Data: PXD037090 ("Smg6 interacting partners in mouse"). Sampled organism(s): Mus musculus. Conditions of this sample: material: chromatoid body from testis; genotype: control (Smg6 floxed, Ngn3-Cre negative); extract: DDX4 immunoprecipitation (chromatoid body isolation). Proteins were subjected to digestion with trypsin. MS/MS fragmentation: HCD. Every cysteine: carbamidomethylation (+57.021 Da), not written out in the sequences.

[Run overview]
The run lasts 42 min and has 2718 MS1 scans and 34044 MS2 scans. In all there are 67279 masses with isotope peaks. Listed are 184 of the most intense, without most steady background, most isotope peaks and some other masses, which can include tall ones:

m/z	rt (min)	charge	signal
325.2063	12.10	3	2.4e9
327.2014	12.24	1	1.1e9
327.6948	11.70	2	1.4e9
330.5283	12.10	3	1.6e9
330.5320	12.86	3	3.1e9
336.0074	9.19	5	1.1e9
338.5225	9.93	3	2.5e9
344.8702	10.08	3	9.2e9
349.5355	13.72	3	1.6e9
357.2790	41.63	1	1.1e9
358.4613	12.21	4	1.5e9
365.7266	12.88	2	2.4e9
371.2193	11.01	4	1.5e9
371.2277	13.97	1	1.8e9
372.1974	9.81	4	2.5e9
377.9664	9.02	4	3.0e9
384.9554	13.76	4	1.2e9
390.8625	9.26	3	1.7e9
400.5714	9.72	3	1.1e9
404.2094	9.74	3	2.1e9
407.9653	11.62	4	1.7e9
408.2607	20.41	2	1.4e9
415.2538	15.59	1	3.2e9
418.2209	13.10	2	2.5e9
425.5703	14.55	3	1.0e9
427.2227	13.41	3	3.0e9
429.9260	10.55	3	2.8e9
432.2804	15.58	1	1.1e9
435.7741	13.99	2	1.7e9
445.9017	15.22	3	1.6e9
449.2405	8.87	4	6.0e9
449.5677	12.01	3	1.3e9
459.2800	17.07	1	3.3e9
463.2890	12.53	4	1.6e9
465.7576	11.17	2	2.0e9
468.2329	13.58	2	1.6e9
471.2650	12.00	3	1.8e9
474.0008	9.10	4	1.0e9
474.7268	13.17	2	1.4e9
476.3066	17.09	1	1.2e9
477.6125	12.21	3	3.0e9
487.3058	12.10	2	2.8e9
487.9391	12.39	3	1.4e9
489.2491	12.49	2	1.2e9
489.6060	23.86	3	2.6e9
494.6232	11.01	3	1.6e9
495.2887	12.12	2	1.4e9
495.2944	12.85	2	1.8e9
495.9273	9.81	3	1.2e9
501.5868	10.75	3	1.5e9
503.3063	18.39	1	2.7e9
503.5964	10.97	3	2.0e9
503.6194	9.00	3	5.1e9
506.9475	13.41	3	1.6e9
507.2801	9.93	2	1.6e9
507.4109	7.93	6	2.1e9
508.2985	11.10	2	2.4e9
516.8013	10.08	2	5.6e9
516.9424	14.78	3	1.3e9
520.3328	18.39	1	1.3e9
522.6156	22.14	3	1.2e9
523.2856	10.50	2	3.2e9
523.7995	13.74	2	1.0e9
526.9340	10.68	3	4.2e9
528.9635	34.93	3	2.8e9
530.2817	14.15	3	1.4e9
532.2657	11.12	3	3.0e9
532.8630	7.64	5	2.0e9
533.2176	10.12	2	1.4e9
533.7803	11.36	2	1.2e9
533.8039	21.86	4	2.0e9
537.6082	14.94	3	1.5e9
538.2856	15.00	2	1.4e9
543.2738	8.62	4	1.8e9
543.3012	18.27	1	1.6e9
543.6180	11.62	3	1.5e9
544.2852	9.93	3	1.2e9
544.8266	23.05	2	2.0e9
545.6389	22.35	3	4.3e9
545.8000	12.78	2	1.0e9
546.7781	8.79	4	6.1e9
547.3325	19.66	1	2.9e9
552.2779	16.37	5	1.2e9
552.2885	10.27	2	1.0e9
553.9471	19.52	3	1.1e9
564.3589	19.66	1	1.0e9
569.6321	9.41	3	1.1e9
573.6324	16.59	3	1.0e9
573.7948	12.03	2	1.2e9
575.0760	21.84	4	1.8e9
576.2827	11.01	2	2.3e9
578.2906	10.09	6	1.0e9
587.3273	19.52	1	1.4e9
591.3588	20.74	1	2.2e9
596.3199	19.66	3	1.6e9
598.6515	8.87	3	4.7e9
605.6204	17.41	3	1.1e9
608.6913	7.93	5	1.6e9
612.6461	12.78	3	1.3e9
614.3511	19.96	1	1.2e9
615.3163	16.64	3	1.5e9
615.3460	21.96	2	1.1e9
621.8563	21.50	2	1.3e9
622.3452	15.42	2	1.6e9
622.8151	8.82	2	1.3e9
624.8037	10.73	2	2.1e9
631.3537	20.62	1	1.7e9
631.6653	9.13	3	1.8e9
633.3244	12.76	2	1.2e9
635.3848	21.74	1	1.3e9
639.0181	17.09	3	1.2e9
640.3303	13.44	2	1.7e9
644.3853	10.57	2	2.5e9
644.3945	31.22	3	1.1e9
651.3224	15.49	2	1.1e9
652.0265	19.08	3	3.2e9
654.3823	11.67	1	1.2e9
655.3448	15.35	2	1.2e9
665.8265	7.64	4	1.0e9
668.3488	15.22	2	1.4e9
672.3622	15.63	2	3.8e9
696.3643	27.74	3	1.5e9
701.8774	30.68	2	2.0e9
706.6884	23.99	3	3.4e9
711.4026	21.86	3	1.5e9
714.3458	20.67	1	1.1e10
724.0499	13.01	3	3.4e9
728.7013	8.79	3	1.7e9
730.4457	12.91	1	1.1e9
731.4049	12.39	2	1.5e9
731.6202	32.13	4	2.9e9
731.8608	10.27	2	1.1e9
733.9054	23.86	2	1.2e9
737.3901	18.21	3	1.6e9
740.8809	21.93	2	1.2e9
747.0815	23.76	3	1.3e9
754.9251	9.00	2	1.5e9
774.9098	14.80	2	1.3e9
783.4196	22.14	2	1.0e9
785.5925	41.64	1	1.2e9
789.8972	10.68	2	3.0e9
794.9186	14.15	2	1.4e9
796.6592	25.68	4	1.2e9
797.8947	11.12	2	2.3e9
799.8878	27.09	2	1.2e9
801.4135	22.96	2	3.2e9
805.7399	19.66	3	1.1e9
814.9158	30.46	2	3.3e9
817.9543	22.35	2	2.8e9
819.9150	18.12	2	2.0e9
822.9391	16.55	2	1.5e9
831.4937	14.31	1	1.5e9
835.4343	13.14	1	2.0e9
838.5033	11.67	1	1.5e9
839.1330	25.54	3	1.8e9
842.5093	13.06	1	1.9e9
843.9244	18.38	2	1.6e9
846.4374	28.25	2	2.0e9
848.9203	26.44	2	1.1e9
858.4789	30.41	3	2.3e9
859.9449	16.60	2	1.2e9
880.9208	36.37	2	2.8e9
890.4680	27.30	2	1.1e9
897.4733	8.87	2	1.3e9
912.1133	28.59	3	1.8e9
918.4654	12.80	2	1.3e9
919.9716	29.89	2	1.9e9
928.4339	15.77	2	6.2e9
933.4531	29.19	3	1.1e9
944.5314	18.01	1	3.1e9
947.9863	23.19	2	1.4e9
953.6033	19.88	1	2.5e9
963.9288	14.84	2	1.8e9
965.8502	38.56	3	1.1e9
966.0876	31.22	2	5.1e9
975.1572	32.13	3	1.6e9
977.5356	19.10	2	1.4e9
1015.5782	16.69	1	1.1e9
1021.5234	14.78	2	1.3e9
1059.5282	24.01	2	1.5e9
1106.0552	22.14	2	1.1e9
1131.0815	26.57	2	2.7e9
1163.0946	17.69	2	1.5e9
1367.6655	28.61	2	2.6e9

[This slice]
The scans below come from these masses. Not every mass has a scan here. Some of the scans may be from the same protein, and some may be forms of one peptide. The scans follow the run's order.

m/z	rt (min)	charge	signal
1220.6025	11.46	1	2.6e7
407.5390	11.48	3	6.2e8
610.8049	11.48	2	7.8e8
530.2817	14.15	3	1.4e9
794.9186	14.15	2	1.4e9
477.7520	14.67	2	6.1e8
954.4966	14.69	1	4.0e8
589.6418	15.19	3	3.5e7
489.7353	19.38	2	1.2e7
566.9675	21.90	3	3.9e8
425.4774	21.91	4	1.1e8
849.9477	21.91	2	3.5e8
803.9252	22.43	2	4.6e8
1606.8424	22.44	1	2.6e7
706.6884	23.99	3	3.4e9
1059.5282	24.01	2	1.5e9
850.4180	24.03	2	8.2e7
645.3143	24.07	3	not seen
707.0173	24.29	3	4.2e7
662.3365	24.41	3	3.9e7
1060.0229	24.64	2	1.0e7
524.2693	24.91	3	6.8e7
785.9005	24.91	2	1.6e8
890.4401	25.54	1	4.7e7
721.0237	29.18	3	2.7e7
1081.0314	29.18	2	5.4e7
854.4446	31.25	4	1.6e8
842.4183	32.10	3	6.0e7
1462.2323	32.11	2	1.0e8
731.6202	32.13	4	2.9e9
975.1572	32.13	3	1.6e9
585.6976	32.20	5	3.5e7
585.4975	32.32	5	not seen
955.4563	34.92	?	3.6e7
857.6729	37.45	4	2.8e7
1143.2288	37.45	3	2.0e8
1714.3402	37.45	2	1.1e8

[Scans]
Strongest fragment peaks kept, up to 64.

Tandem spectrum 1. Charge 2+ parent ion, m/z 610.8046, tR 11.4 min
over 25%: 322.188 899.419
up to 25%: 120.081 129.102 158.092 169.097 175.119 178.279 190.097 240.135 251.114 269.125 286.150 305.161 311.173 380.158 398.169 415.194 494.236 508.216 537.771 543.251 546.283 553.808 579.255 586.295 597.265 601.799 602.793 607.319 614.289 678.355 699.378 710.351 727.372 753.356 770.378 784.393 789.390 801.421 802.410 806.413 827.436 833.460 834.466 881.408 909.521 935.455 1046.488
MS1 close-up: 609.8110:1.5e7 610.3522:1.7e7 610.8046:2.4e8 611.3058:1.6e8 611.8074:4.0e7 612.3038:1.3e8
Peptide call: EREQALGDFR (0.99)
Protein: ATP-dependent RNA helicase DDX4 (Ddx4, Q61496)
Explained peaks:
y2	322.19
b8	899.42
p-H2O++	601.80
y9++	546.28
y1	175.12
b8-H2O	881.41
y2-NH3	305.16
b2-NH3	269.13
y8	935.46
y6	678.36
immonium F	120.08
y4	494.24
b2	286.15
y7	806.41
y5	607.32
y1-NH3	158.09
b5	614.29
b6	727.37
b3	415.19
b7	784.39
b9	1046.49
b4	543.25
a6	699.38
b5-NH3	597.27
b3-NH3	398.17
y9-NH3++	537.77
a5	586.30
b6-NH3	710.35
y7-NH3	789.39

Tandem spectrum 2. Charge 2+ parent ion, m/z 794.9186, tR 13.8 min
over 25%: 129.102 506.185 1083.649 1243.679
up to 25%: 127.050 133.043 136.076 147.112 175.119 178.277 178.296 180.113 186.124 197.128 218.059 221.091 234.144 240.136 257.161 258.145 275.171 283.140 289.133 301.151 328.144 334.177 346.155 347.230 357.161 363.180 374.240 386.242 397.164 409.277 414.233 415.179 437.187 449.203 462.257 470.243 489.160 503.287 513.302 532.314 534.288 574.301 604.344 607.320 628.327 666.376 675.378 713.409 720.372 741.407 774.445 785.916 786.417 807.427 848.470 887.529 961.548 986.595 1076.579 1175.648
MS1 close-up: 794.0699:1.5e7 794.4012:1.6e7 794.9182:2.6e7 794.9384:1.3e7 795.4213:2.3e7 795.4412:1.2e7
Peptide call: CGKCPVLVATSVAAR (0.99)
Protein: ATP-dependent RNA helicase DDX4 (Ddx4, Q61496)
Explained peaks:
y11	1083.65
b4	506.19
y12	1243.68
y8	774.45
y9	887.53
b3	346.16
y7	675.38
b2	218.06
internal-GK	186.12
b4-NH3	489.16
y1	175.12
y10	986.60
p-H2O++ 13C	786.42
internal-SVA	258.15
p-H2O++	785.92
b3-H2O	328.14
y5	503.29
internal-CPV	357.16
internal-CPVL	470.24
internal-SVA-H2O	240.14
y6	604.34
internal-PV	197.13
internal-PVLV	409.28
internal-KC	289.13
a1	133.04

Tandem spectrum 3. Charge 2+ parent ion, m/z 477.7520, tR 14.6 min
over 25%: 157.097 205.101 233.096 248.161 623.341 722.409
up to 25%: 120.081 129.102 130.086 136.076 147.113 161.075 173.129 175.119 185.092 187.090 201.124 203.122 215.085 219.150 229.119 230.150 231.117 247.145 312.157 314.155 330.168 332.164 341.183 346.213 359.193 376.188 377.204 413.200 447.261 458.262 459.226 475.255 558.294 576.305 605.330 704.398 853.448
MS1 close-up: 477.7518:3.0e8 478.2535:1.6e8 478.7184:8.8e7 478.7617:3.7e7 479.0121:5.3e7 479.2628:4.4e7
Peptide call: TMVFVETK (0.99)
Protein: ATP-dependent RNA helicase DDX4 (Ddx4, Q61496)
Explained peaks:
a2	205.10
y6	722.41
y5	623.34
b2	233.10
y2	248.16
internal-VF	247.15
y3-H2O	359.19
y3	377.20
internal-VF-CO	219.15
y1-H2O	129.10
internal-VFV	346.21
internal-MV-CO	203.12
b3	332.16
y7	853.45
y1	147.11
internal-FVE	376.19
internal-VFVE	475.26
y2-H2O	230.15
immonium F	120.08
internal-VE	229.12
y6-H2O	704.40
internal-VET	330.17
y1-NH3	130.09
internal-MV	231.12
y5-H2O	605.33
internal-VET-H2O	312.16
y4-H2O	458.26
b2-H2O	215.09
internal-VE-CO	201.12
b3-H2O	314.16

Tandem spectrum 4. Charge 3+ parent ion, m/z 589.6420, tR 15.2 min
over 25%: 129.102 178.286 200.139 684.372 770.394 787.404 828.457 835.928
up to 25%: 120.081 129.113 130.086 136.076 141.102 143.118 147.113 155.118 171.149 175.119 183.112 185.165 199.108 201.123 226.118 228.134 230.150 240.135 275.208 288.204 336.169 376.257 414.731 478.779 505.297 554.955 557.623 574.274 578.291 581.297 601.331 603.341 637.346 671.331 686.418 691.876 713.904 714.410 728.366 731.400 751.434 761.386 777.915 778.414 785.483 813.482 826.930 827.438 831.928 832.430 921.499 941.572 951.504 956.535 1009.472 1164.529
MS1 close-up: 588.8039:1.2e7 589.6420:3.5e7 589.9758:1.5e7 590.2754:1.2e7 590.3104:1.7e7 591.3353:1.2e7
Peptide call: NIGDERTMVFVETKK (0.99)
Protein: ATP-dependent RNA helicase DDX4 (Ddx4, Q61496)
Explained peaks:
a2	200.14
y1-H2O	129.10
y13++	770.39
y11++	684.37
y1	147.11
b2	228.13
y14++ 13C	827.44
immonium F	120.08
y6	751.43
y1-NH3	130.09
y2	275.21
y13-H2O++	761.39
y3	376.26
y14++	826.93
y4	505.30
immonium R	129.11

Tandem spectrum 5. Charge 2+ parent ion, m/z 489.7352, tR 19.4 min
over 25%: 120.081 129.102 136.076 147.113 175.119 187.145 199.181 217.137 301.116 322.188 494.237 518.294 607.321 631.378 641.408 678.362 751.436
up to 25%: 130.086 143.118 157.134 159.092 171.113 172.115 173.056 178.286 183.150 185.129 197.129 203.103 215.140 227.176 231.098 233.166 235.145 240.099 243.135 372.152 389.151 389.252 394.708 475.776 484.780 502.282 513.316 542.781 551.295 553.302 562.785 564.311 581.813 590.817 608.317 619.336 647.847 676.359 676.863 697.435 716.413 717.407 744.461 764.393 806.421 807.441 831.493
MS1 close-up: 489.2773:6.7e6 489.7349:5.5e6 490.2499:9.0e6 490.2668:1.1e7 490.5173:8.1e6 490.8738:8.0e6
Compared with scan 1, the neutral mass is about 242.14 Da lighter. Shared peaks include scan 1's y1, y2, y4, y5, y6 and y7. Shifted by that mass: that scan's b3 to 173.06 (b1 here), b4 to 301.12 (b2 here), b5 to 372.15 (b3 here).
Peptide call: [Carbamyl]-EQALGDFR (0.90)
Protein: ATP-dependent RNA helicase DDX4 (Ddx4, Q61496)
Explained peaks:
y2	322.19
y1	175.12
immonium F	120.08
y4	494.24
y6	678.36
y5	607.32
b2	301.12
b3	372.15
b1	173.06
y7	806.42
y7-H2O++	394.71

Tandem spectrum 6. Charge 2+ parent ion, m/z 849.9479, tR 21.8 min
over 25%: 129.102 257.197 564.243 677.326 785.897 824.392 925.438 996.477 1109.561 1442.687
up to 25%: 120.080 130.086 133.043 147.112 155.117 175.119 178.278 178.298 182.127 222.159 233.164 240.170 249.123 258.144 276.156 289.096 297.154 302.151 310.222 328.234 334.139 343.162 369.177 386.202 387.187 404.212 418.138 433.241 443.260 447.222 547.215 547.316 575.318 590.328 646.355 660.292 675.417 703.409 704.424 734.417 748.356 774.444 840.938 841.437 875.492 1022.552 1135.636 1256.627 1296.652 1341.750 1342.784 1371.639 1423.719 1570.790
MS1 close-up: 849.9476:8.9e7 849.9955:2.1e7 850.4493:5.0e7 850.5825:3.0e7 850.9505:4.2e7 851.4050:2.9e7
Peptide call: KKADFIATFLCQEK (0.99)
Protein: ATP-dependent RNA helicase DDX4 (Ddx4, Q61496)
Explained peaks:
y1-H2O	129.10
y8	996.48
y4	564.24
y12	1442.69
y7	925.44
y5	677.33
b2	257.20
y9	1109.56
y6	824.39
y13++	785.90
y10	1256.63
b6	703.41
y11	1371.64
y3-NH3	387.19
b4	443.26
b3	328.23
b5	590.33
y2-H2O	258.14
y1	147.11
internal-ADF	334.14
immonium F	120.08
y3-H2O	386.20
y2	276.16
y3	404.21
b9	1022.55
a6	675.42
p-NH3++	841.44
y1-NH3	130.09
internal-ADFI	447.22
b10	1135.64
b8	875.49
internal-CQ	289.10
b2-NH3	240.17
y13	1570.79
b7	774.44
p-H2O++	840.94
internal-CQE	418.14
b3-H2O	310.22
immonium C(cam)	133.04
y4-NH3	547.22
internal-FIAT	433.24
internal-TF	249.12
b12	1423.72
y5-NH3	660.29

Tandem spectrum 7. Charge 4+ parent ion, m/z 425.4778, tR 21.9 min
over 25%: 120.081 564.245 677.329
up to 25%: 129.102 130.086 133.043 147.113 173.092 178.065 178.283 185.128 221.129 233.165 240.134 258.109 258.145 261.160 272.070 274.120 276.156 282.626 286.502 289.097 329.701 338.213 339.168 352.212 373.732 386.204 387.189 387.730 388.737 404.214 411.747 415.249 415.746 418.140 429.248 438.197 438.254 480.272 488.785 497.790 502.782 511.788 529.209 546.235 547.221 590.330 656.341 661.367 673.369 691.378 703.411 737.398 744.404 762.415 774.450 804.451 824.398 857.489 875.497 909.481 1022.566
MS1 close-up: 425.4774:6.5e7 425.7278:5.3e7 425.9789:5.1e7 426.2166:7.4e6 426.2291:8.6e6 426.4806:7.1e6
Same neutral mass as scan 6, at another charge and at about the same time. The peaks in common include scan 6's b8, b9, y1, y2, y3, y4, y5 and y6.
Peptide call: KKADFIATFLCQEK (0.99)
Protein: ATP-dependent RNA helicase DDX4 (Ddx4, Q61496)
Explained peaks:
immonium F	120.08
y4	564.25
y5	677.33
y3-NH3	387.19
b8	875.50
internal-CQ	289.10
b8-H2O++	429.25
b8-H2O	857.49
internal-CQE	418.14
y4-NH3	547.22
immonium C(cam)	133.04
y3-H2O	386.20
y2-H2O	258.15
y2	276.16
y3	404.21
b2++	129.10
b7	774.45
b5	590.33
y5++	339.17
b8++	438.25
b6	703.41
internal-FI-CO	233.17
y4-H2O	546.24
y4++	282.63
y1	147.11
b9-H2O++	502.78
y1-NH3	130.09
b9++	511.79
internal-LC	274.12
internal-FI	261.16
y6	824.40
b9	1022.57
internal-QE	258.11
b6++	352.21
internal-AT	173.09
internal-IA	185.13
b7++	387.73

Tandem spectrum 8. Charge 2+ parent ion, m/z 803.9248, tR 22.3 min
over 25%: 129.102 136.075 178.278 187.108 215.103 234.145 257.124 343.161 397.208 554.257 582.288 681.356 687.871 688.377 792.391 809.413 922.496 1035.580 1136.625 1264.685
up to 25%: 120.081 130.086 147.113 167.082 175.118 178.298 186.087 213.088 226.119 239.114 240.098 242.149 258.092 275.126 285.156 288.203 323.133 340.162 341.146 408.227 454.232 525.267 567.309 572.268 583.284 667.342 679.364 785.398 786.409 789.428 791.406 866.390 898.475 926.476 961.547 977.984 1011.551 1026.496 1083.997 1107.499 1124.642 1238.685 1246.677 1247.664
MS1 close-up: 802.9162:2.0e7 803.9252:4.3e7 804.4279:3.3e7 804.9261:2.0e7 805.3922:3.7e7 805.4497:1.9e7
Peptide call: DVQQTILQVGQYSK (0.99)
Protein: ATP-dependent RNA helicase DDX4 (Ddx4, Q61496)
Explained peaks:
y8	922.50
y5	582.29
a2	187.11
y6	681.36
y10	1136.63
y1-H2O	129.10
y9	1035.58
b5-H2O	554.26
b2	215.10
b3	343.16
y7	809.41
y7-NH3	792.39
y3	397.21
y2	234.15
y12-H2O++ 13C	688.38
internal-QQ	257.12
y11	1264.69
y12-H2O++	687.87
immonium Y	136.08
b5	572.27
b6-H2O	667.34
y1	147.11
y11-NH3	1247.66
y7-H2O	791.41
internal-QVG	285.16
internal-LQ	242.15
y4	525.27
y1-NH3	130.09
internal-GQ	186.09
y11-H2O	1246.68

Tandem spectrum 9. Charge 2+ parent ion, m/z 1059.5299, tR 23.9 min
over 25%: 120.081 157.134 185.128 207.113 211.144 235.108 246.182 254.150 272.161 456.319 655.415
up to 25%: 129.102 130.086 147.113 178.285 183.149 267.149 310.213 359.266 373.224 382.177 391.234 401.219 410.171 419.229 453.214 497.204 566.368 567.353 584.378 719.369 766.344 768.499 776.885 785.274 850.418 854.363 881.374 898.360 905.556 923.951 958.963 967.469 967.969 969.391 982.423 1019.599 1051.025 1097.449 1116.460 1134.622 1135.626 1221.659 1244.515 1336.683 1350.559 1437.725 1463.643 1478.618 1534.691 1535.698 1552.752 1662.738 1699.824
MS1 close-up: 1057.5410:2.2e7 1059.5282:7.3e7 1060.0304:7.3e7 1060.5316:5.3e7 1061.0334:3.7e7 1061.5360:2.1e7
Peptide call: AISFFDTDSDNHLAQPLVK (0.99)
Protein: ATP-dependent RNA helicase DDX4 (Ddx4, Q61496)
Explained peaks:
y4	456.32
a2	157.13
b3	272.16
b2	185.13
b3-H2O	254.15
y2	246.18
internal-SF-CO	207.11
internal-PL	211.14
y6	655.42
internal-SF	235.11
immonium F	120.08
b4-H2O	401.22
y17++ 13C	967.97
y14	1552.75
internal-PLV	310.21
y1	147.11
y11	1221.66
y7	768.50
y13	1437.73
b15	1662.74
b12	1350.56
y17++	967.47
internal-PL-CO	183.15
y5-NH3	567.35
b14 13C	1535.70
y9	1019.60
y12	1336.68
y15	1699.82
b14	1534.69
internal-SFF	382.18
y15++	850.42
y1-H2O	129.10
y5	584.38
y8	905.56
y1-NH3	130.09
internal-SFFD	497.20
y13++	719.37
b13	1463.64
y16++	923.95
p-NH3++	1051.03
a4	391.23
internal-FFD	410.17
y14++	776.89
y3	359.27
b4	419.23
y17-NH3++	958.96
y10 13C	1135.63
y10	1134.62

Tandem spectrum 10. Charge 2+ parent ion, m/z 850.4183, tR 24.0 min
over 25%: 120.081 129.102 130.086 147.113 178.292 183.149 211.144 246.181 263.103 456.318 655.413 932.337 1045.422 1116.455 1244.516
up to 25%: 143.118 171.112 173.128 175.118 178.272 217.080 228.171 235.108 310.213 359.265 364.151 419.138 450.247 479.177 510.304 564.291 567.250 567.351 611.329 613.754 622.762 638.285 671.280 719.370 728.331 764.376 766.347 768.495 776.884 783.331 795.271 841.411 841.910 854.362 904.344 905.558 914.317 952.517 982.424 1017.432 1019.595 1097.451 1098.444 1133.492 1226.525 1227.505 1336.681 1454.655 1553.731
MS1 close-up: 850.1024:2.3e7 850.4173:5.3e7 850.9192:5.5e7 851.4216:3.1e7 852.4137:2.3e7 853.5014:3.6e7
Against scan 9, this peptide measures about 418.22 Da lighter. The two peak together, so the shorter may have broken off the longer in the ion source. Recurring here: scan 9's y4, y6, y7, y8, y9, y12, y13++ and y14++. Shifted by that mass: that scan's b12 to 932.34 (b8 here), b13 to 1045.42 (b9 here), b14 to 1116.46 (b10 here), b15 to 1244.52 (b11 here).
Peptide call: FDTDSDNHLAQPLVK (0.99)
Protein: ATP-dependent RNA helicase DDX4 (Ddx4, Q61496)
Explained peaks:
y4	456.32
b11	1244.52
y1-H2O	129.10
y2	246.18
y1	147.11
internal-PL	211.14
b2	263.10
immonium F	120.08
b10	1116.46
y6	655.41
y1-NH3	130.09
b8	932.34
internal-PL-CO	183.15
b9	1045.42
internal-PLV	310.21
y7	768.50
y13++	719.37
a2	235.11
p-NH3++	841.91
y11++	611.33
a8	904.34
b11++	622.76
y8	905.56
b13	1454.66
y9	1019.60
p-H2O++	841.41
y5-NH3	567.35
a9	1017.43
b11-H2O++	613.75
y2-H2O	228.17
y14++	776.88
b10-H2O	1098.44
y3	359.27
y9++	510.30
b14	1553.73
b3	364.15
y12	1336.68
b7	795.27
b4	479.18
internal-DT	217.08
internal-HLAQ	450.25
internal-DTDS	419.14

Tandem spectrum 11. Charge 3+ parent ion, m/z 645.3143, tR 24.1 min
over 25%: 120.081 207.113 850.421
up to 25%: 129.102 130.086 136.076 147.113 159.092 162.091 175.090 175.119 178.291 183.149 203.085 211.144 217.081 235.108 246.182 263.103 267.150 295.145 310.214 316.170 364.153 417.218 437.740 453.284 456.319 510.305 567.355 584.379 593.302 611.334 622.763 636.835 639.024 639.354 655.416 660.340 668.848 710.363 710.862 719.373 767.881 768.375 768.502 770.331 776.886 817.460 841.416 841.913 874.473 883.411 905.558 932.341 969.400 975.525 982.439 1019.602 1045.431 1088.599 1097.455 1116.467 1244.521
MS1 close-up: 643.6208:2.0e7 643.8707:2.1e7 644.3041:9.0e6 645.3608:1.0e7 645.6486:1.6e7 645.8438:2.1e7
Relative to scan 9, the neutral mass is about 184.12 Da lighter. Shared peaks include scan 9's y5, y6, y7, y8, y9, y13++, y14++ and y15++. Shifted by that mass: scan 9's b4 to 235.11 (b2 here).
Peptide call: SFFDTDSDNHLAQPLVK (0.99)
Protein: ATP-dependent RNA helicase DDX4 (Ddx4, Q61496)
Explained peaks:
a2	207.11
immonium F	120.08
y15++	850.42
b2	235.11
y14++	776.89
y4	456.32
y13++	719.37
y1	147.11
y2	246.18
y6	655.42
y1-H2O	129.10
y11++	611.33
y15-NH3++	841.91
internal-FD	263.10
y7	768.50
y14-NH3++	768.38
internal-FF-CO	267.15
y12++	668.85
y1-NH3	130.09
y14-H2O++	767.88
y15-H2O++	841.42
internal-PL	211.14
internal-PL-CO	183.15
y8	905.56
internal-FF	295.15
internal-PLV	310.21
y9++	510.31
y8++	453.28
y5-NH3	567.36
y13-NH3++	710.86
y13-H2O++	710.36
y9	1019.60
y5	584.38
y12-NH3++	660.34
internal-DT	217.08
internal-FDT	364.15

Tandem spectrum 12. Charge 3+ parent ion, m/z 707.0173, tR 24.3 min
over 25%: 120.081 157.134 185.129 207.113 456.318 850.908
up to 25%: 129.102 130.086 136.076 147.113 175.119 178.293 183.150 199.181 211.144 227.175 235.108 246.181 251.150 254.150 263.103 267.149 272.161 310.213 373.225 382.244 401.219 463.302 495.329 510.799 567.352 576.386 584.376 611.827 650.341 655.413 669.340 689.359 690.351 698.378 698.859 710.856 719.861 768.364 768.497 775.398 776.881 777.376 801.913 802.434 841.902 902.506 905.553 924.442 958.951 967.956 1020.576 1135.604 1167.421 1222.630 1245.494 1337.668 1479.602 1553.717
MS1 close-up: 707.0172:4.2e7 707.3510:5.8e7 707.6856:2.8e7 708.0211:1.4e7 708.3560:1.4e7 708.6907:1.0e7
Against scan 9, this peptide measures about 0.98 Da heavier. Recurring here: that scan's b3, y1, y2, y4, y5, y6, y7 and y8. Shifted by that mass, divided by the ion's charge: that scan's y9 to 1020.58, y10 to 1135.60, y11 to 1222.63, y12 to 1337.67, y13++ to 719.86.
Peptide call: AISFFDTDSDN[Deamidated]HLAQPLVK (0.99)
Protein: ATP-dependent RNA helicase DDX4 (Ddx4, Q61496)
Explained peaks:
a2	157.13
internal-SF-CO	207.11
y4	456.32
b2	185.13
immonium F	120.08
y15++	850.91
y14++	777.38
internal-SF	235.11
y17++	967.96
y7	768.50
y13++	719.86
b3-H2O	254.15
y6	655.41
b3	272.16
y1-H2O	129.10
y1	147.11
y2	246.18
y9	1020.58
y8	905.55
internal-FD	263.10
y16++	924.44
y11++	611.83
internal-HL	251.15
y5	584.38
internal-PL	211.14
y12	1337.67
y11	1222.63
y1-NH3	130.09
y12++	669.34
internal-PL-CO	183.15
y10	1135.60
y17-H2O++	958.95
y5-NH3	567.35
internal-PLV	310.21
b4-H2O	401.22
y15-H2O++	841.90
y13-H2O++	710.86
y9++	510.80
y14-H2O++	768.36

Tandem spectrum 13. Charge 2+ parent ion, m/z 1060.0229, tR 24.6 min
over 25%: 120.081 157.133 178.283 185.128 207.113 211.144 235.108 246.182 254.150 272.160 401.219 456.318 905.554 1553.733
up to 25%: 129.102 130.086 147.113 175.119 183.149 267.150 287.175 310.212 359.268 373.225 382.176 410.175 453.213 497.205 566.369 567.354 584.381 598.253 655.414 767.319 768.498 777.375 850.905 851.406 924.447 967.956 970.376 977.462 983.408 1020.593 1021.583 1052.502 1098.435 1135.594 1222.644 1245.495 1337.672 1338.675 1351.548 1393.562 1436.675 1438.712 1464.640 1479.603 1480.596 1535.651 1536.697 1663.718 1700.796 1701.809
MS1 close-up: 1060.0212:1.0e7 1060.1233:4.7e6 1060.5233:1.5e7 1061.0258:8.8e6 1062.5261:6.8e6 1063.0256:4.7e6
The same neutral mass as scan 12, in a different charge state and at about the same time. Shared peaks include that scan's y9, y10, y11, y12, y14++, y15++, y16++ and y17++.
Peptide call: AISFFDTDSDN[Deamidated]HLAQPLVK (0.99)
Protein: ATP-dependent RNA helicase DDX4 (Ddx4, Q61496)
Explained peaks:
y4	456.32
a2	157.13
b2	185.13
b3	272.16
b3-H2O	254.15
immonium F	120.08
internal-PL	211.14
y2	246.18
internal-SF-CO	207.11
y14	1553.73
b4-H2O	401.22
internal-SF	235.11
y8	905.55
y17++	967.96
internal-PL-CO	183.15
y1-H2O	129.10
y6	655.41
y13	1438.71
y5-NH3	567.35
b15	1663.72
y14-NH3	1536.70
y7	768.50
y15 13C	1701.81
internal-PLV	310.21
internal-SFF	382.18
y11	1222.64
y1	147.11
y12 13C	1338.68
b14	1535.65
y15++ 13C	851.41
b12	1351.55
y14++	777.38
y5	584.38
y15	1700.80
y12	1337.67
internal-SFFD	497.21
y1-NH3	130.09
y15++	850.91
y16++	924.45
y9	1020.59
b13	1464.64
y3	359.27
y10	1135.59

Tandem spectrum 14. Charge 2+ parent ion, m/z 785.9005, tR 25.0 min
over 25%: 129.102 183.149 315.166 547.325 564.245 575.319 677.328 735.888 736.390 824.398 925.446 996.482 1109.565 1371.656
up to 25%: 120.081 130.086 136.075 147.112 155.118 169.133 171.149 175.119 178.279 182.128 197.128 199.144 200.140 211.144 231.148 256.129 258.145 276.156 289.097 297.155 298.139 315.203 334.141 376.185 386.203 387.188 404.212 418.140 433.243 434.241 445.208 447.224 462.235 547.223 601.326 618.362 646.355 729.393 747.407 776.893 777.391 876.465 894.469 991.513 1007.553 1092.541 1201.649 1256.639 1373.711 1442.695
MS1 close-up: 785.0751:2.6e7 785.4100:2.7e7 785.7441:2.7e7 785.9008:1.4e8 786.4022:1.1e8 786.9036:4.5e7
Against scan 6, the neutral mass is about 128.09 Da lighter. The peaks in common include scan 6's y5, y6, y7, y8, y9, y10, y11 and y12. Shifted by that mass: scan 6's b3 to 200.14 (b2 here), b4 to 315.17 (b3 here), b5 to 462.24 (b4 here), b6 to 575.32 (b5 here), b7 to 646.36 (b6 here).
Peptide call: KADFIATFLCQEK (0.99)
Protein: ATP-dependent RNA helicase DDX4 (Ddx4, Q61496)
Explained peaks:
y8	996.48
y1-H2O	129.10
y7	925.45
y4	564.25
y9	1109.57
a5	547.33
b3	315.17
y5	677.33
y6	824.40
b5	575.32
y11	1371.66
y12	1442.70
y10	1256.64
p-NH3++	777.39
b4	462.24
y1	147.11
immonium F	120.08
b6	646.36
y3-NH3	387.19
b9	1007.55
y3-H2O	386.20
b2	200.14
a4	434.24
y2	276.16
y2-H2O	258.15
b3-H2O	297.16
p-H2O++	776.89
internal-ADF	334.14
y1-NH3	130.09
internal-CQE	418.14
b8	894.47
internal-CQ	289.10
b3-NH3	298.14
y3	404.21
b7	747.41
b2-H2O	182.13
internal-ADFI	447.22
internal-DFI	376.19
y4-NH3	547.22
y9-NH3	1092.54
internal-FIAT	433.24
a6	618.36
b8-H2O	876.47
b7-H2O	729.39
b4-NH3	445.21
Likely interfering peptide: SAPLPLTVEEFAPAK, 2+, precursor 785.43. Ions: b3 256.13, y3 315.20, y9 991.51, y11 1201.65

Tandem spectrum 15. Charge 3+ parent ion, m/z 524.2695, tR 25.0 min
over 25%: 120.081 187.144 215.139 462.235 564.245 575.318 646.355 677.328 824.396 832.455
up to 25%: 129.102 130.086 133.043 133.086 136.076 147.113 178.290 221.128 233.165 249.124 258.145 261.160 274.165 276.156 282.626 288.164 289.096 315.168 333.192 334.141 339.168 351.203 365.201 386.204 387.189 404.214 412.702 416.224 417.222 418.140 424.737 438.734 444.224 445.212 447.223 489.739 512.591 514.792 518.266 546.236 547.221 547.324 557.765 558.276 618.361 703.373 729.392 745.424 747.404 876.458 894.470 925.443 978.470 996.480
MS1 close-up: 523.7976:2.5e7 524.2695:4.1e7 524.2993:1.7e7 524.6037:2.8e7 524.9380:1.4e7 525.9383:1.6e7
The same neutral mass as scan 14, at another charge and at about the same time. Shared peaks include that scan's y1, y2, y3, y4, y5, y6, y7 and y8.
Peptide call: KADFIATFLCQEK (0.99)
Protein: ATP-dependent RNA helicase DDX4 (Ddx4, Q61496)
Explained peaks:
y4	564.25
y5	677.33
immonium F	120.08
b5	575.32
y6	824.40
b4	462.24
b6	646.36
b7-H2O	729.39
y7	925.44
b7	747.40
p-H2O+++	518.27
b8	894.47
y1-H2O	129.10
internal-TF-CO	221.13
y5++	339.17
y3	404.21
y1	147.11
y8	996.48
b8-H2O	876.46
internal-FI-CO	233.17
y3-NH3	387.19
y8-H2O	978.47
a5	547.32
y6++	412.70
y3-H2O	386.20
y4-NH3	547.22
y2-H2O	258.15
b7-H2O++	365.20
internal-TF	249.12
b4-H2O	444.22
internal-CQ	289.10
internal-ADFI	447.22
internal-CQE	418.14
internal-ADF	334.14
a6	618.36
y8-H2O++	489.74
y4++	282.63
y2	276.16
b8-H2O++	438.73
b3	315.17
y1-NH3	130.09
immonium C(cam)	133.04
internal-FI	261.16
b5++	288.16
b4-NH3	445.21
y4-H2O	546.24

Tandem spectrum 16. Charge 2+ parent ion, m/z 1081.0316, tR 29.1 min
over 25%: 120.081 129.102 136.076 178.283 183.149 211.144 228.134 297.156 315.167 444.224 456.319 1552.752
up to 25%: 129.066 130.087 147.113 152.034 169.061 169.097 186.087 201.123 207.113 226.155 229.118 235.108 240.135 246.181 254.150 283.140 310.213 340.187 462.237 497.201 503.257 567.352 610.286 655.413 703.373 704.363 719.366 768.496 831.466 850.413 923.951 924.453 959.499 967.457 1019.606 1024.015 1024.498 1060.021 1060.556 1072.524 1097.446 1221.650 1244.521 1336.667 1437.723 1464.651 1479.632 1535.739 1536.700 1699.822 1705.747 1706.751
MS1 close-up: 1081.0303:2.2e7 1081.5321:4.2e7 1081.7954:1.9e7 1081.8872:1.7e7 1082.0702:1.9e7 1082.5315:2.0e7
Relative to scan 9, this peptide measures about 43.00 Da heavier. The peaks in common include scan 9's y12, y13, y13++, y14, y15, y15++, y16++ and y17++. Moved by the same mass: that scan's b2 to 228.13, b3 to 315.17, b4 to 462.24, b15 to 1705.75.
Peptide call: [Carbamyl]-AISFFDTDSDNHLAQPLVK (0.90)
Protein: ATP-dependent RNA helicase DDX4 (Ddx4, Q61496)
Explained peaks:
b3-H2O	297.16
y4	456.32
y1-H2O	129.10
internal-PL	211.14
b4-H2O	444.22
internal-PL-CO	183.15
b2	228.13
b3	315.17
y14	1552.75
immonium F	120.08
y15	1699.82
y2	246.18
y6	655.41
y13	1437.72
y11	1221.65
y17++	967.46
y1	147.11
y12	1336.67
y7	768.50
b15 13C	1706.75
y9	1019.61
internal-SFFD	497.20
internal-SF	235.11
p-NH3++	1072.52
y15++	850.41
y18++	1024.02
internal-PLV	310.21
y5-NH3	567.35
b4	462.24
y13++	719.37
y16++ 13C	924.45
y1-NH3	130.09
b15	1705.75
y14-NH3	1535.74
internal-IS	201.12
internal-SF-CO	207.11
y16++	923.95

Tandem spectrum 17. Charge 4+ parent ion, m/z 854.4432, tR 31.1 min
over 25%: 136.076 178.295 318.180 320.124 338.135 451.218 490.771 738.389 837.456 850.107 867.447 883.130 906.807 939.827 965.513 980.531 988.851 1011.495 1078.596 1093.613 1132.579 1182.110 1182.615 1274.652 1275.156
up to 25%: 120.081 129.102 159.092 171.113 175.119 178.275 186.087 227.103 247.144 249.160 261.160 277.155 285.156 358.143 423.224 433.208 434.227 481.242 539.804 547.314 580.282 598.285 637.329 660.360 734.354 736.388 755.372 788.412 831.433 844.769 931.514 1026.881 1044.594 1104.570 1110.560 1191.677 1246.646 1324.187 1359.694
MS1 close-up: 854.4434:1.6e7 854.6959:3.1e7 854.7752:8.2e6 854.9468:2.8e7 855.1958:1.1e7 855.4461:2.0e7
Peptide call: SSYLFVAVGQVGGACRDVQQTILQVGQYSKR (0.99)
Protein: ATP-dependent RNA helicase DDX4 (Ddx4, Q61496)
Explained peaks:
immonium Y	136.08
b3-H2O	320.12
y20++	1132.58
y23++ 13C	1275.16
y23+++	850.11
y6	738.39
y9	1078.60
b3	338.14
y25+++	906.81
y26+++	939.83
y8	965.51
y21++ 13C	1182.62
y24+++	883.13
y7	837.46
y27+++	988.85
y23++	1274.65
b4	451.22
y21++	1182.11
internal-FVA	318.18
b8	867.45
immonium F	120.08
y1	175.12
b5-H2O	580.28
y4++	277.16
internal-FV	247.14
y25++	1359.69
b4-H2O	433.21
y10	1191.68
y21+++	788.41
y19+++	736.39
b5	598.29
a4	423.22
y9++	539.80
internal-LF	261.16
internal-GQ	186.09
internal-VGQ	285.16
y24++	1324.19
internal-VA	171.11

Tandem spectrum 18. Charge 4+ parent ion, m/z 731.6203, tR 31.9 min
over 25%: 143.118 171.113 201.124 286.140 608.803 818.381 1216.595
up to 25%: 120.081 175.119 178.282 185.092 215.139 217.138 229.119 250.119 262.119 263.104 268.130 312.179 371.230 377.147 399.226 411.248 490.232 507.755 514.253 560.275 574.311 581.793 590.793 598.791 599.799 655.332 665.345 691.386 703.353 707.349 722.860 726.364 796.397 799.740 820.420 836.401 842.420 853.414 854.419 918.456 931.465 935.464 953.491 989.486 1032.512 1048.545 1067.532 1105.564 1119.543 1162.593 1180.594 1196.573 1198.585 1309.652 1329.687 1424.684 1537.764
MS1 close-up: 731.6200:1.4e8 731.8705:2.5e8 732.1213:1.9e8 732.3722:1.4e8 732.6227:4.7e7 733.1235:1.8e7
Peptide call: GLDIENVQHVINFDLPSTIDEYVHR (0.99)
Protein: ATP-dependent RNA helicase DDX4 (Ddx4, Q61496)
Explained peaks:
a2	143.12
y10++	608.80
y10	1216.60
b3	286.14
y6	818.38
b2	171.11
internal-LD-CO	201.12
y9	1119.54
y7	931.47
internal-NFD	377.15
y8	1032.51
y5	703.35
y11++	665.35
y2	312.18
internal-NF	262.12
internal-LD	229.12
y4	574.31
y1	175.12
b3-H2O	268.13
a4	371.23
y10-H2O++	599.80
immonium F	120.08
y3	411.25
internal-INFD	490.23
y14++	853.41
y23+++	918.46
y8-H2O++	507.76
internal-TI	215.14
y11	1329.69
y9++	560.28
internal-FD	263.10
b4	399.23
internal-PS	185.09
y21+++	842.42
b10	1105.56
internal-PSTID	514.25
y12++	722.86
y13++	796.40

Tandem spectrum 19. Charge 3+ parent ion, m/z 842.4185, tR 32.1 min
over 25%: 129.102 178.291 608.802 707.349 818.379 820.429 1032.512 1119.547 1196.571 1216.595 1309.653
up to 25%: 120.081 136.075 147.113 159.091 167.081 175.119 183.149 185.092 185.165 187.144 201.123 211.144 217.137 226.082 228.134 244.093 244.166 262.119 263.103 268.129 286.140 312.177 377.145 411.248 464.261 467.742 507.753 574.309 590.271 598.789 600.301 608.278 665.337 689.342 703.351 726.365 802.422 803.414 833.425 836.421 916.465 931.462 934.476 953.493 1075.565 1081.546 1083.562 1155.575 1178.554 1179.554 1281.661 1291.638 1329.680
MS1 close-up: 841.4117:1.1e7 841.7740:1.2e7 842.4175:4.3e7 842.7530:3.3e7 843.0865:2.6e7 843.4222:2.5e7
Against scan 18, this peptide measures about 398.22 Da lighter. The two peak together, so the shorter may have broken off the longer in the ion source. Shared peaks include that scan's y5, y6, y7, y8, y9, y10, y10++ and y11. Shifted by that mass: that scan's b10 to 707.35 (b6 here).
Peptide call: ENVQHVINFDLPSTIDEYVHR (0.99)
Protein: ATP-dependent RNA helicase DDX4 (Ddx4, Q61496)
Explained peaks:
y10	1216.60
y10++	608.80
y6	818.38
b10	1196.57
b11	1309.65
y9	1119.55
y8	1032.51
b7	820.43
b6	707.35
y5	703.35
y1	175.12
immonium F	120.08
y7	931.46
internal-NFD	377.15
y2	312.18
b7-H2O	802.42
b10++	598.79
y4	574.31
b8	934.48
b5	608.28
internal-NF	262.12
b10-H2O 13C	1179.55
immonium Y	136.08
b10-H2O	1178.55
internal-PS	185.09
b6-H2O	689.34
b8-H2O	916.47
internal-PST-H2O	268.13
b9	1081.55
b11-H2O	1291.64
b2	244.09
internal-FD	263.10
y3	411.25
b5-H2O	590.27
p-H2O+++	836.42
internal-LP	211.14
a11	1281.66
internal-LP-CO	183.15
internal-VQ	228.13
internal-PST	286.14
internal-PS-H2O	167.08
y8-H2O++	507.75
internal-VQHV	464.26
b2-H2O	226.08
y11	1329.68
b8++	467.74

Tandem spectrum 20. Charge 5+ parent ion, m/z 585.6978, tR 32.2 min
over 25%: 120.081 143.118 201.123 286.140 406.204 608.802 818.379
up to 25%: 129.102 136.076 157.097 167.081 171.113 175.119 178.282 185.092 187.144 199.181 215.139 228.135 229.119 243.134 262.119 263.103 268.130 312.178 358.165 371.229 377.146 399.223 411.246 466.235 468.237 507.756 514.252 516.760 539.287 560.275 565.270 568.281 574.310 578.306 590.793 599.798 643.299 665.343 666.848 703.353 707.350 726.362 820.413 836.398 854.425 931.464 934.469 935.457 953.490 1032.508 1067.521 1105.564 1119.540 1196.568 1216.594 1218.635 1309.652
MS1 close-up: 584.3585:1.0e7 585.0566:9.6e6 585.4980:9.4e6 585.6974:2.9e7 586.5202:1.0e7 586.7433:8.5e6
Peptide call: GLDIENVQHVINFDLPSTIDEYVHR at M+1 (0.99)
Protein: ATP-dependent RNA helicase DDX4 (Ddx4, Q61496)
Explained peaks:
y10++	608.80
a2	143.12
internal-LD-CO	201.12
y10+++	406.20
y6	818.38
b3	286.14
immonium F	120.08
y5	703.35
y9++	560.28
b2	171.11
y9	1119.54
y2	312.18
y1	175.12
y7	931.46
internal-NFD	377.15
immonium Y	136.08
y3	411.25
y8	1032.51
internal-NF	262.12
y4	574.31
b3-H2O	268.13
internal-LD	229.12
y10	1216.59
a4	371.23
y8++	516.76
internal-PS	185.09
b10	1105.56
y8-H2O++	507.76
y11++	665.34
internal-TI-CO	187.14
internal-PSTID	514.25
b4	399.22
y10-H2O++	599.80
b12++	666.85
internal-FD	263.10
internal-PS-CO	157.10
y7++	466.24
internal-TI	215.14
internal-PS-H2O	167.08
internal-VQ	228.14
internal-IE	243.13

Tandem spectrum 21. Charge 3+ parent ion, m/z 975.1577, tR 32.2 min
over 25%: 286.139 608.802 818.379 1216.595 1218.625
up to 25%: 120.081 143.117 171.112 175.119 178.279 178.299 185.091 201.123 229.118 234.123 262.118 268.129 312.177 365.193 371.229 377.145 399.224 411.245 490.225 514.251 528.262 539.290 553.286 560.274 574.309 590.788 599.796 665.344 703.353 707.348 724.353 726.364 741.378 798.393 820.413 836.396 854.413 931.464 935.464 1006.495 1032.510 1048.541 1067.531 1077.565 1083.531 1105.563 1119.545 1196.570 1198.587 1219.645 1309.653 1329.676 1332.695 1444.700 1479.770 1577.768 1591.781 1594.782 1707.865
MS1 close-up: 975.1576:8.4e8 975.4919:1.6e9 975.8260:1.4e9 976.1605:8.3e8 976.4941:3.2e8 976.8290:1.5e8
Same neutral mass as scan 18, in a different charge state and at about the same time. Recurring here: scan 18's y7, y8, y9, y9++, y10, y10++, y11 and y11++.
Peptide call: GLDIENVQHVINFDLPSTIDEYVHR (0.99)
Protein: ATP-dependent RNA helicase DDX4 (Ddx4, Q61496)
Explained peaks:
y10	1216.60
y10++	608.80
b3	286.14
y6	818.38
y5	703.35
y9	1119.55
b10	1105.56
y7	931.46
b14	1594.78
y8	1032.51
internal-NFD	377.15
b15	1707.87
a2	143.12
y1	175.12
y4	574.31
internal-NF	262.12
y11	1329.68
b2	171.11
b3-H2O	268.13
b9	1006.50
y12	1444.70
y2	312.18
y20++	1198.59
a4	371.23
internal-LD-CO	201.12
y11++	665.34
b12	1332.70
y3	411.25
internal-PSTID	514.25
b4	399.22
internal-PS	185.09
b7-NH3	724.35
internal-LD	229.12
y10-H2O++	599.80
y9++	560.27
y18-NH3++	1083.53
internal-VQH	365.19
y13	1591.78
internal-INFD	490.23
b7	741.38
a10	1077.57
b5	528.26
b10++	553.29
b14-NH3	1577.77
b13	1479.77
internal-NF-CO	234.12
immonium F	120.08

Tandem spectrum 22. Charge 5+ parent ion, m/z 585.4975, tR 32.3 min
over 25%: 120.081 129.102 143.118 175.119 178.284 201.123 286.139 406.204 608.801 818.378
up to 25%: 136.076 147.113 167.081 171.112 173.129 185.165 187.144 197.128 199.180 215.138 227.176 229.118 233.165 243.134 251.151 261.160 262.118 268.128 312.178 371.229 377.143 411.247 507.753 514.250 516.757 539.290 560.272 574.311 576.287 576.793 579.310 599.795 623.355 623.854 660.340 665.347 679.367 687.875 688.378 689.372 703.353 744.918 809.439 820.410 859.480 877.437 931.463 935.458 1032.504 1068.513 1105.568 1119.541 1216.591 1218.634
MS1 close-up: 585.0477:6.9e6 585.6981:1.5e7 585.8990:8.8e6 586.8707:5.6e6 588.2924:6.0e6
The same neutral mass as scan 21, at another charge and at about the same time. The peaks in common include scan 21's y6, y7, y8, y9, y9++, y10, y10++ and y11++.
Peptide call: GLDIENVQHVINFDLPSTIDEYVHR (0.99)
Protein: ATP-dependent RNA helicase DDX4 (Ddx4, Q61496)
Explained peaks:
y10++	608.80
y10+++	406.20
a2	143.12
immonium F	120.08
internal-LD-CO	201.12
y6	818.38
b3	286.14
y1	175.12
y5	703.35
immonium Y	136.08
internal-LD	229.12
b2	171.11
y9	1119.54
y8	1032.50
internal-NFD	377.14
y4	574.31
y3	411.25
y9++	560.27
y11++	665.35
internal-TI	215.14
y7	931.46
internal-NF	262.12
y2	312.18
internal-TI-H2O	197.13
internal-TI-CO	187.14
y8-H2O++	507.75
b3-H2O	268.13
y8++	516.76
y10	1216.59
b10	1105.57
internal-IE	243.13
internal-PSTID	514.25
b11	1218.63
y10-H2O++	599.80

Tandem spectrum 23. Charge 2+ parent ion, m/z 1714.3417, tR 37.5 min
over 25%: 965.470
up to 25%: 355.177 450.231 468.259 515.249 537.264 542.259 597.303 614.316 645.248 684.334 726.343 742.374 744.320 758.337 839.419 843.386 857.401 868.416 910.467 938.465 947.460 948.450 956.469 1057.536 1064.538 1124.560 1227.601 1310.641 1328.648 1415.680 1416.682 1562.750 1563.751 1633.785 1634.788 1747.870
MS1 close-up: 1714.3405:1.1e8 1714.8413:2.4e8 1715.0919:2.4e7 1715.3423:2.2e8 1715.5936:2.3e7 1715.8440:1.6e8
Peptide call: VLSDAQQDVPAWLEEIAFSTYVPPSFSSSTR (0.99)
Protein: ATP-dependent RNA helicase DDX4 (Ddx4, Q61496)
Explained peaks:
y9	965.47
y10	1064.54
b9	956.47
b8	857.40
y13 13C	1416.68
y13	1415.68
y15 13C	1634.79
y9-NH3	948.45
internal-PAWLEE	726.34
y15	1633.79
y8	868.42
y11	1227.60
y14 13C	1563.75
y5	537.26
y17++	938.47
y14	1562.75
y12	1328.65
y9-H2O	947.46
internal-PAWLE	597.30
b6	614.32
b7	742.37
y6	684.33
y4	450.23
b12	1310.64
b11	1124.56
internal-PAWL	468.26
internal-PAW	355.18

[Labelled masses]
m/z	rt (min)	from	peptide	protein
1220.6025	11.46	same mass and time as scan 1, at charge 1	EREQALGDFR	Ddx4
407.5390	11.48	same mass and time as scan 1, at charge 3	EREQALGDFR	Ddx4
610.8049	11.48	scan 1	EREQALGDFR	Ddx4
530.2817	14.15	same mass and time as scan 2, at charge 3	CGKCPVLVATSVAAR	Ddx4
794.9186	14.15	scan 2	CGKCPVLVATSVAAR	Ddx4
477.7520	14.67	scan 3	TMVFVETK	Ddx4
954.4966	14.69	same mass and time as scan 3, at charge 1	TMVFVETK	Ddx4
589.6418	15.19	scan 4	NIGDERTMVFVETKK	Ddx4
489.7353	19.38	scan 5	[Carbamyl]-EQALGDFR	Ddx4
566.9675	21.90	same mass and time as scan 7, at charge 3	KKADFIATFLCQEK	Ddx4
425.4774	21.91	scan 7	KKADFIATFLCQEK	Ddx4
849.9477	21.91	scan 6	KKADFIATFLCQEK	Ddx4
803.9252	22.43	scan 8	DVQQTILQVGQYSK	Ddx4
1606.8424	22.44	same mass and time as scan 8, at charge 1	DVQQTILQVGQYSK	Ddx4
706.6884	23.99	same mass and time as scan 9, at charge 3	AISFFDTDSDNHLAQPLVK	Ddx4
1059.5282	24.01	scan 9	AISFFDTDSDNHLAQPLVK	Ddx4
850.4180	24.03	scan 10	FDTDSDNHLAQPLVK	Ddx4
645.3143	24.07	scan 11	SFFDTDSDNHLAQPLVK	Ddx4
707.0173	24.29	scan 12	AISFFDTDSDN[Deamidated]HLAQPLVK	Ddx4
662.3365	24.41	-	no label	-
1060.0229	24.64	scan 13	AISFFDTDSDN[Deamidated]HLAQPLVK	Ddx4
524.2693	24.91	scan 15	KADFIATFLCQEK	Ddx4
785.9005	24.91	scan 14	KADFIATFLCQEK	Ddx4
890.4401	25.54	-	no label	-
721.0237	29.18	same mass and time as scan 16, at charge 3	[Carbamyl]-AISFFDTDSDNHLAQPLVK	Ddx4
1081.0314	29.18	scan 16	[Carbamyl]-AISFFDTDSDNHLAQPLVK	Ddx4
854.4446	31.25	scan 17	SSYLFVAVGQVGGACRDVQQTILQVGQYSKR	Ddx4
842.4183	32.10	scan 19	ENVQHVINFDLPSTIDEYVHR	Ddx4
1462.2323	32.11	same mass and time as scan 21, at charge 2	GLDIENVQHVINFDLPSTIDEYVHR	Ddx4
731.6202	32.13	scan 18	GLDIENVQHVINFDLPSTIDEYVHR	Ddx4
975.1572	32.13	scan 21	GLDIENVQHVINFDLPSTIDEYVHR	Ddx4
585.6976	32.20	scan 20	GLDIENVQHVINFDLPSTIDEYVHR at M+1	Ddx4
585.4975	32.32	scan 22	GLDIENVQHVINFDLPSTIDEYVHR	Ddx4
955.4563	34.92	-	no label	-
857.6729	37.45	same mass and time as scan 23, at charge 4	VLSDAQQDVPAWLEEIAFSTYVPPSFSSSTR	Ddx4
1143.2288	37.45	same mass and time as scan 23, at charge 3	VLSDAQQDVPAWLEEIAFSTYVPPSFSSSTR	Ddx4
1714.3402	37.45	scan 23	VLSDAQQDVPAWLEEIAFSTYVPPSFSSSTR	Ddx4

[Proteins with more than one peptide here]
- Scans 1, 2, 3, 4, 5, 6, 7, 8, 9, 10, 11, 12, 13, 14, 15, 16, 17, 18, 19, 20, 21, 22 and 23: 15 peptides of ATP-dependent RNA helicase DDX4 (Ddx4, Q61496). These scans cover residues 471-501, 510-537, 551-600 and 613-662 of its 702 residues.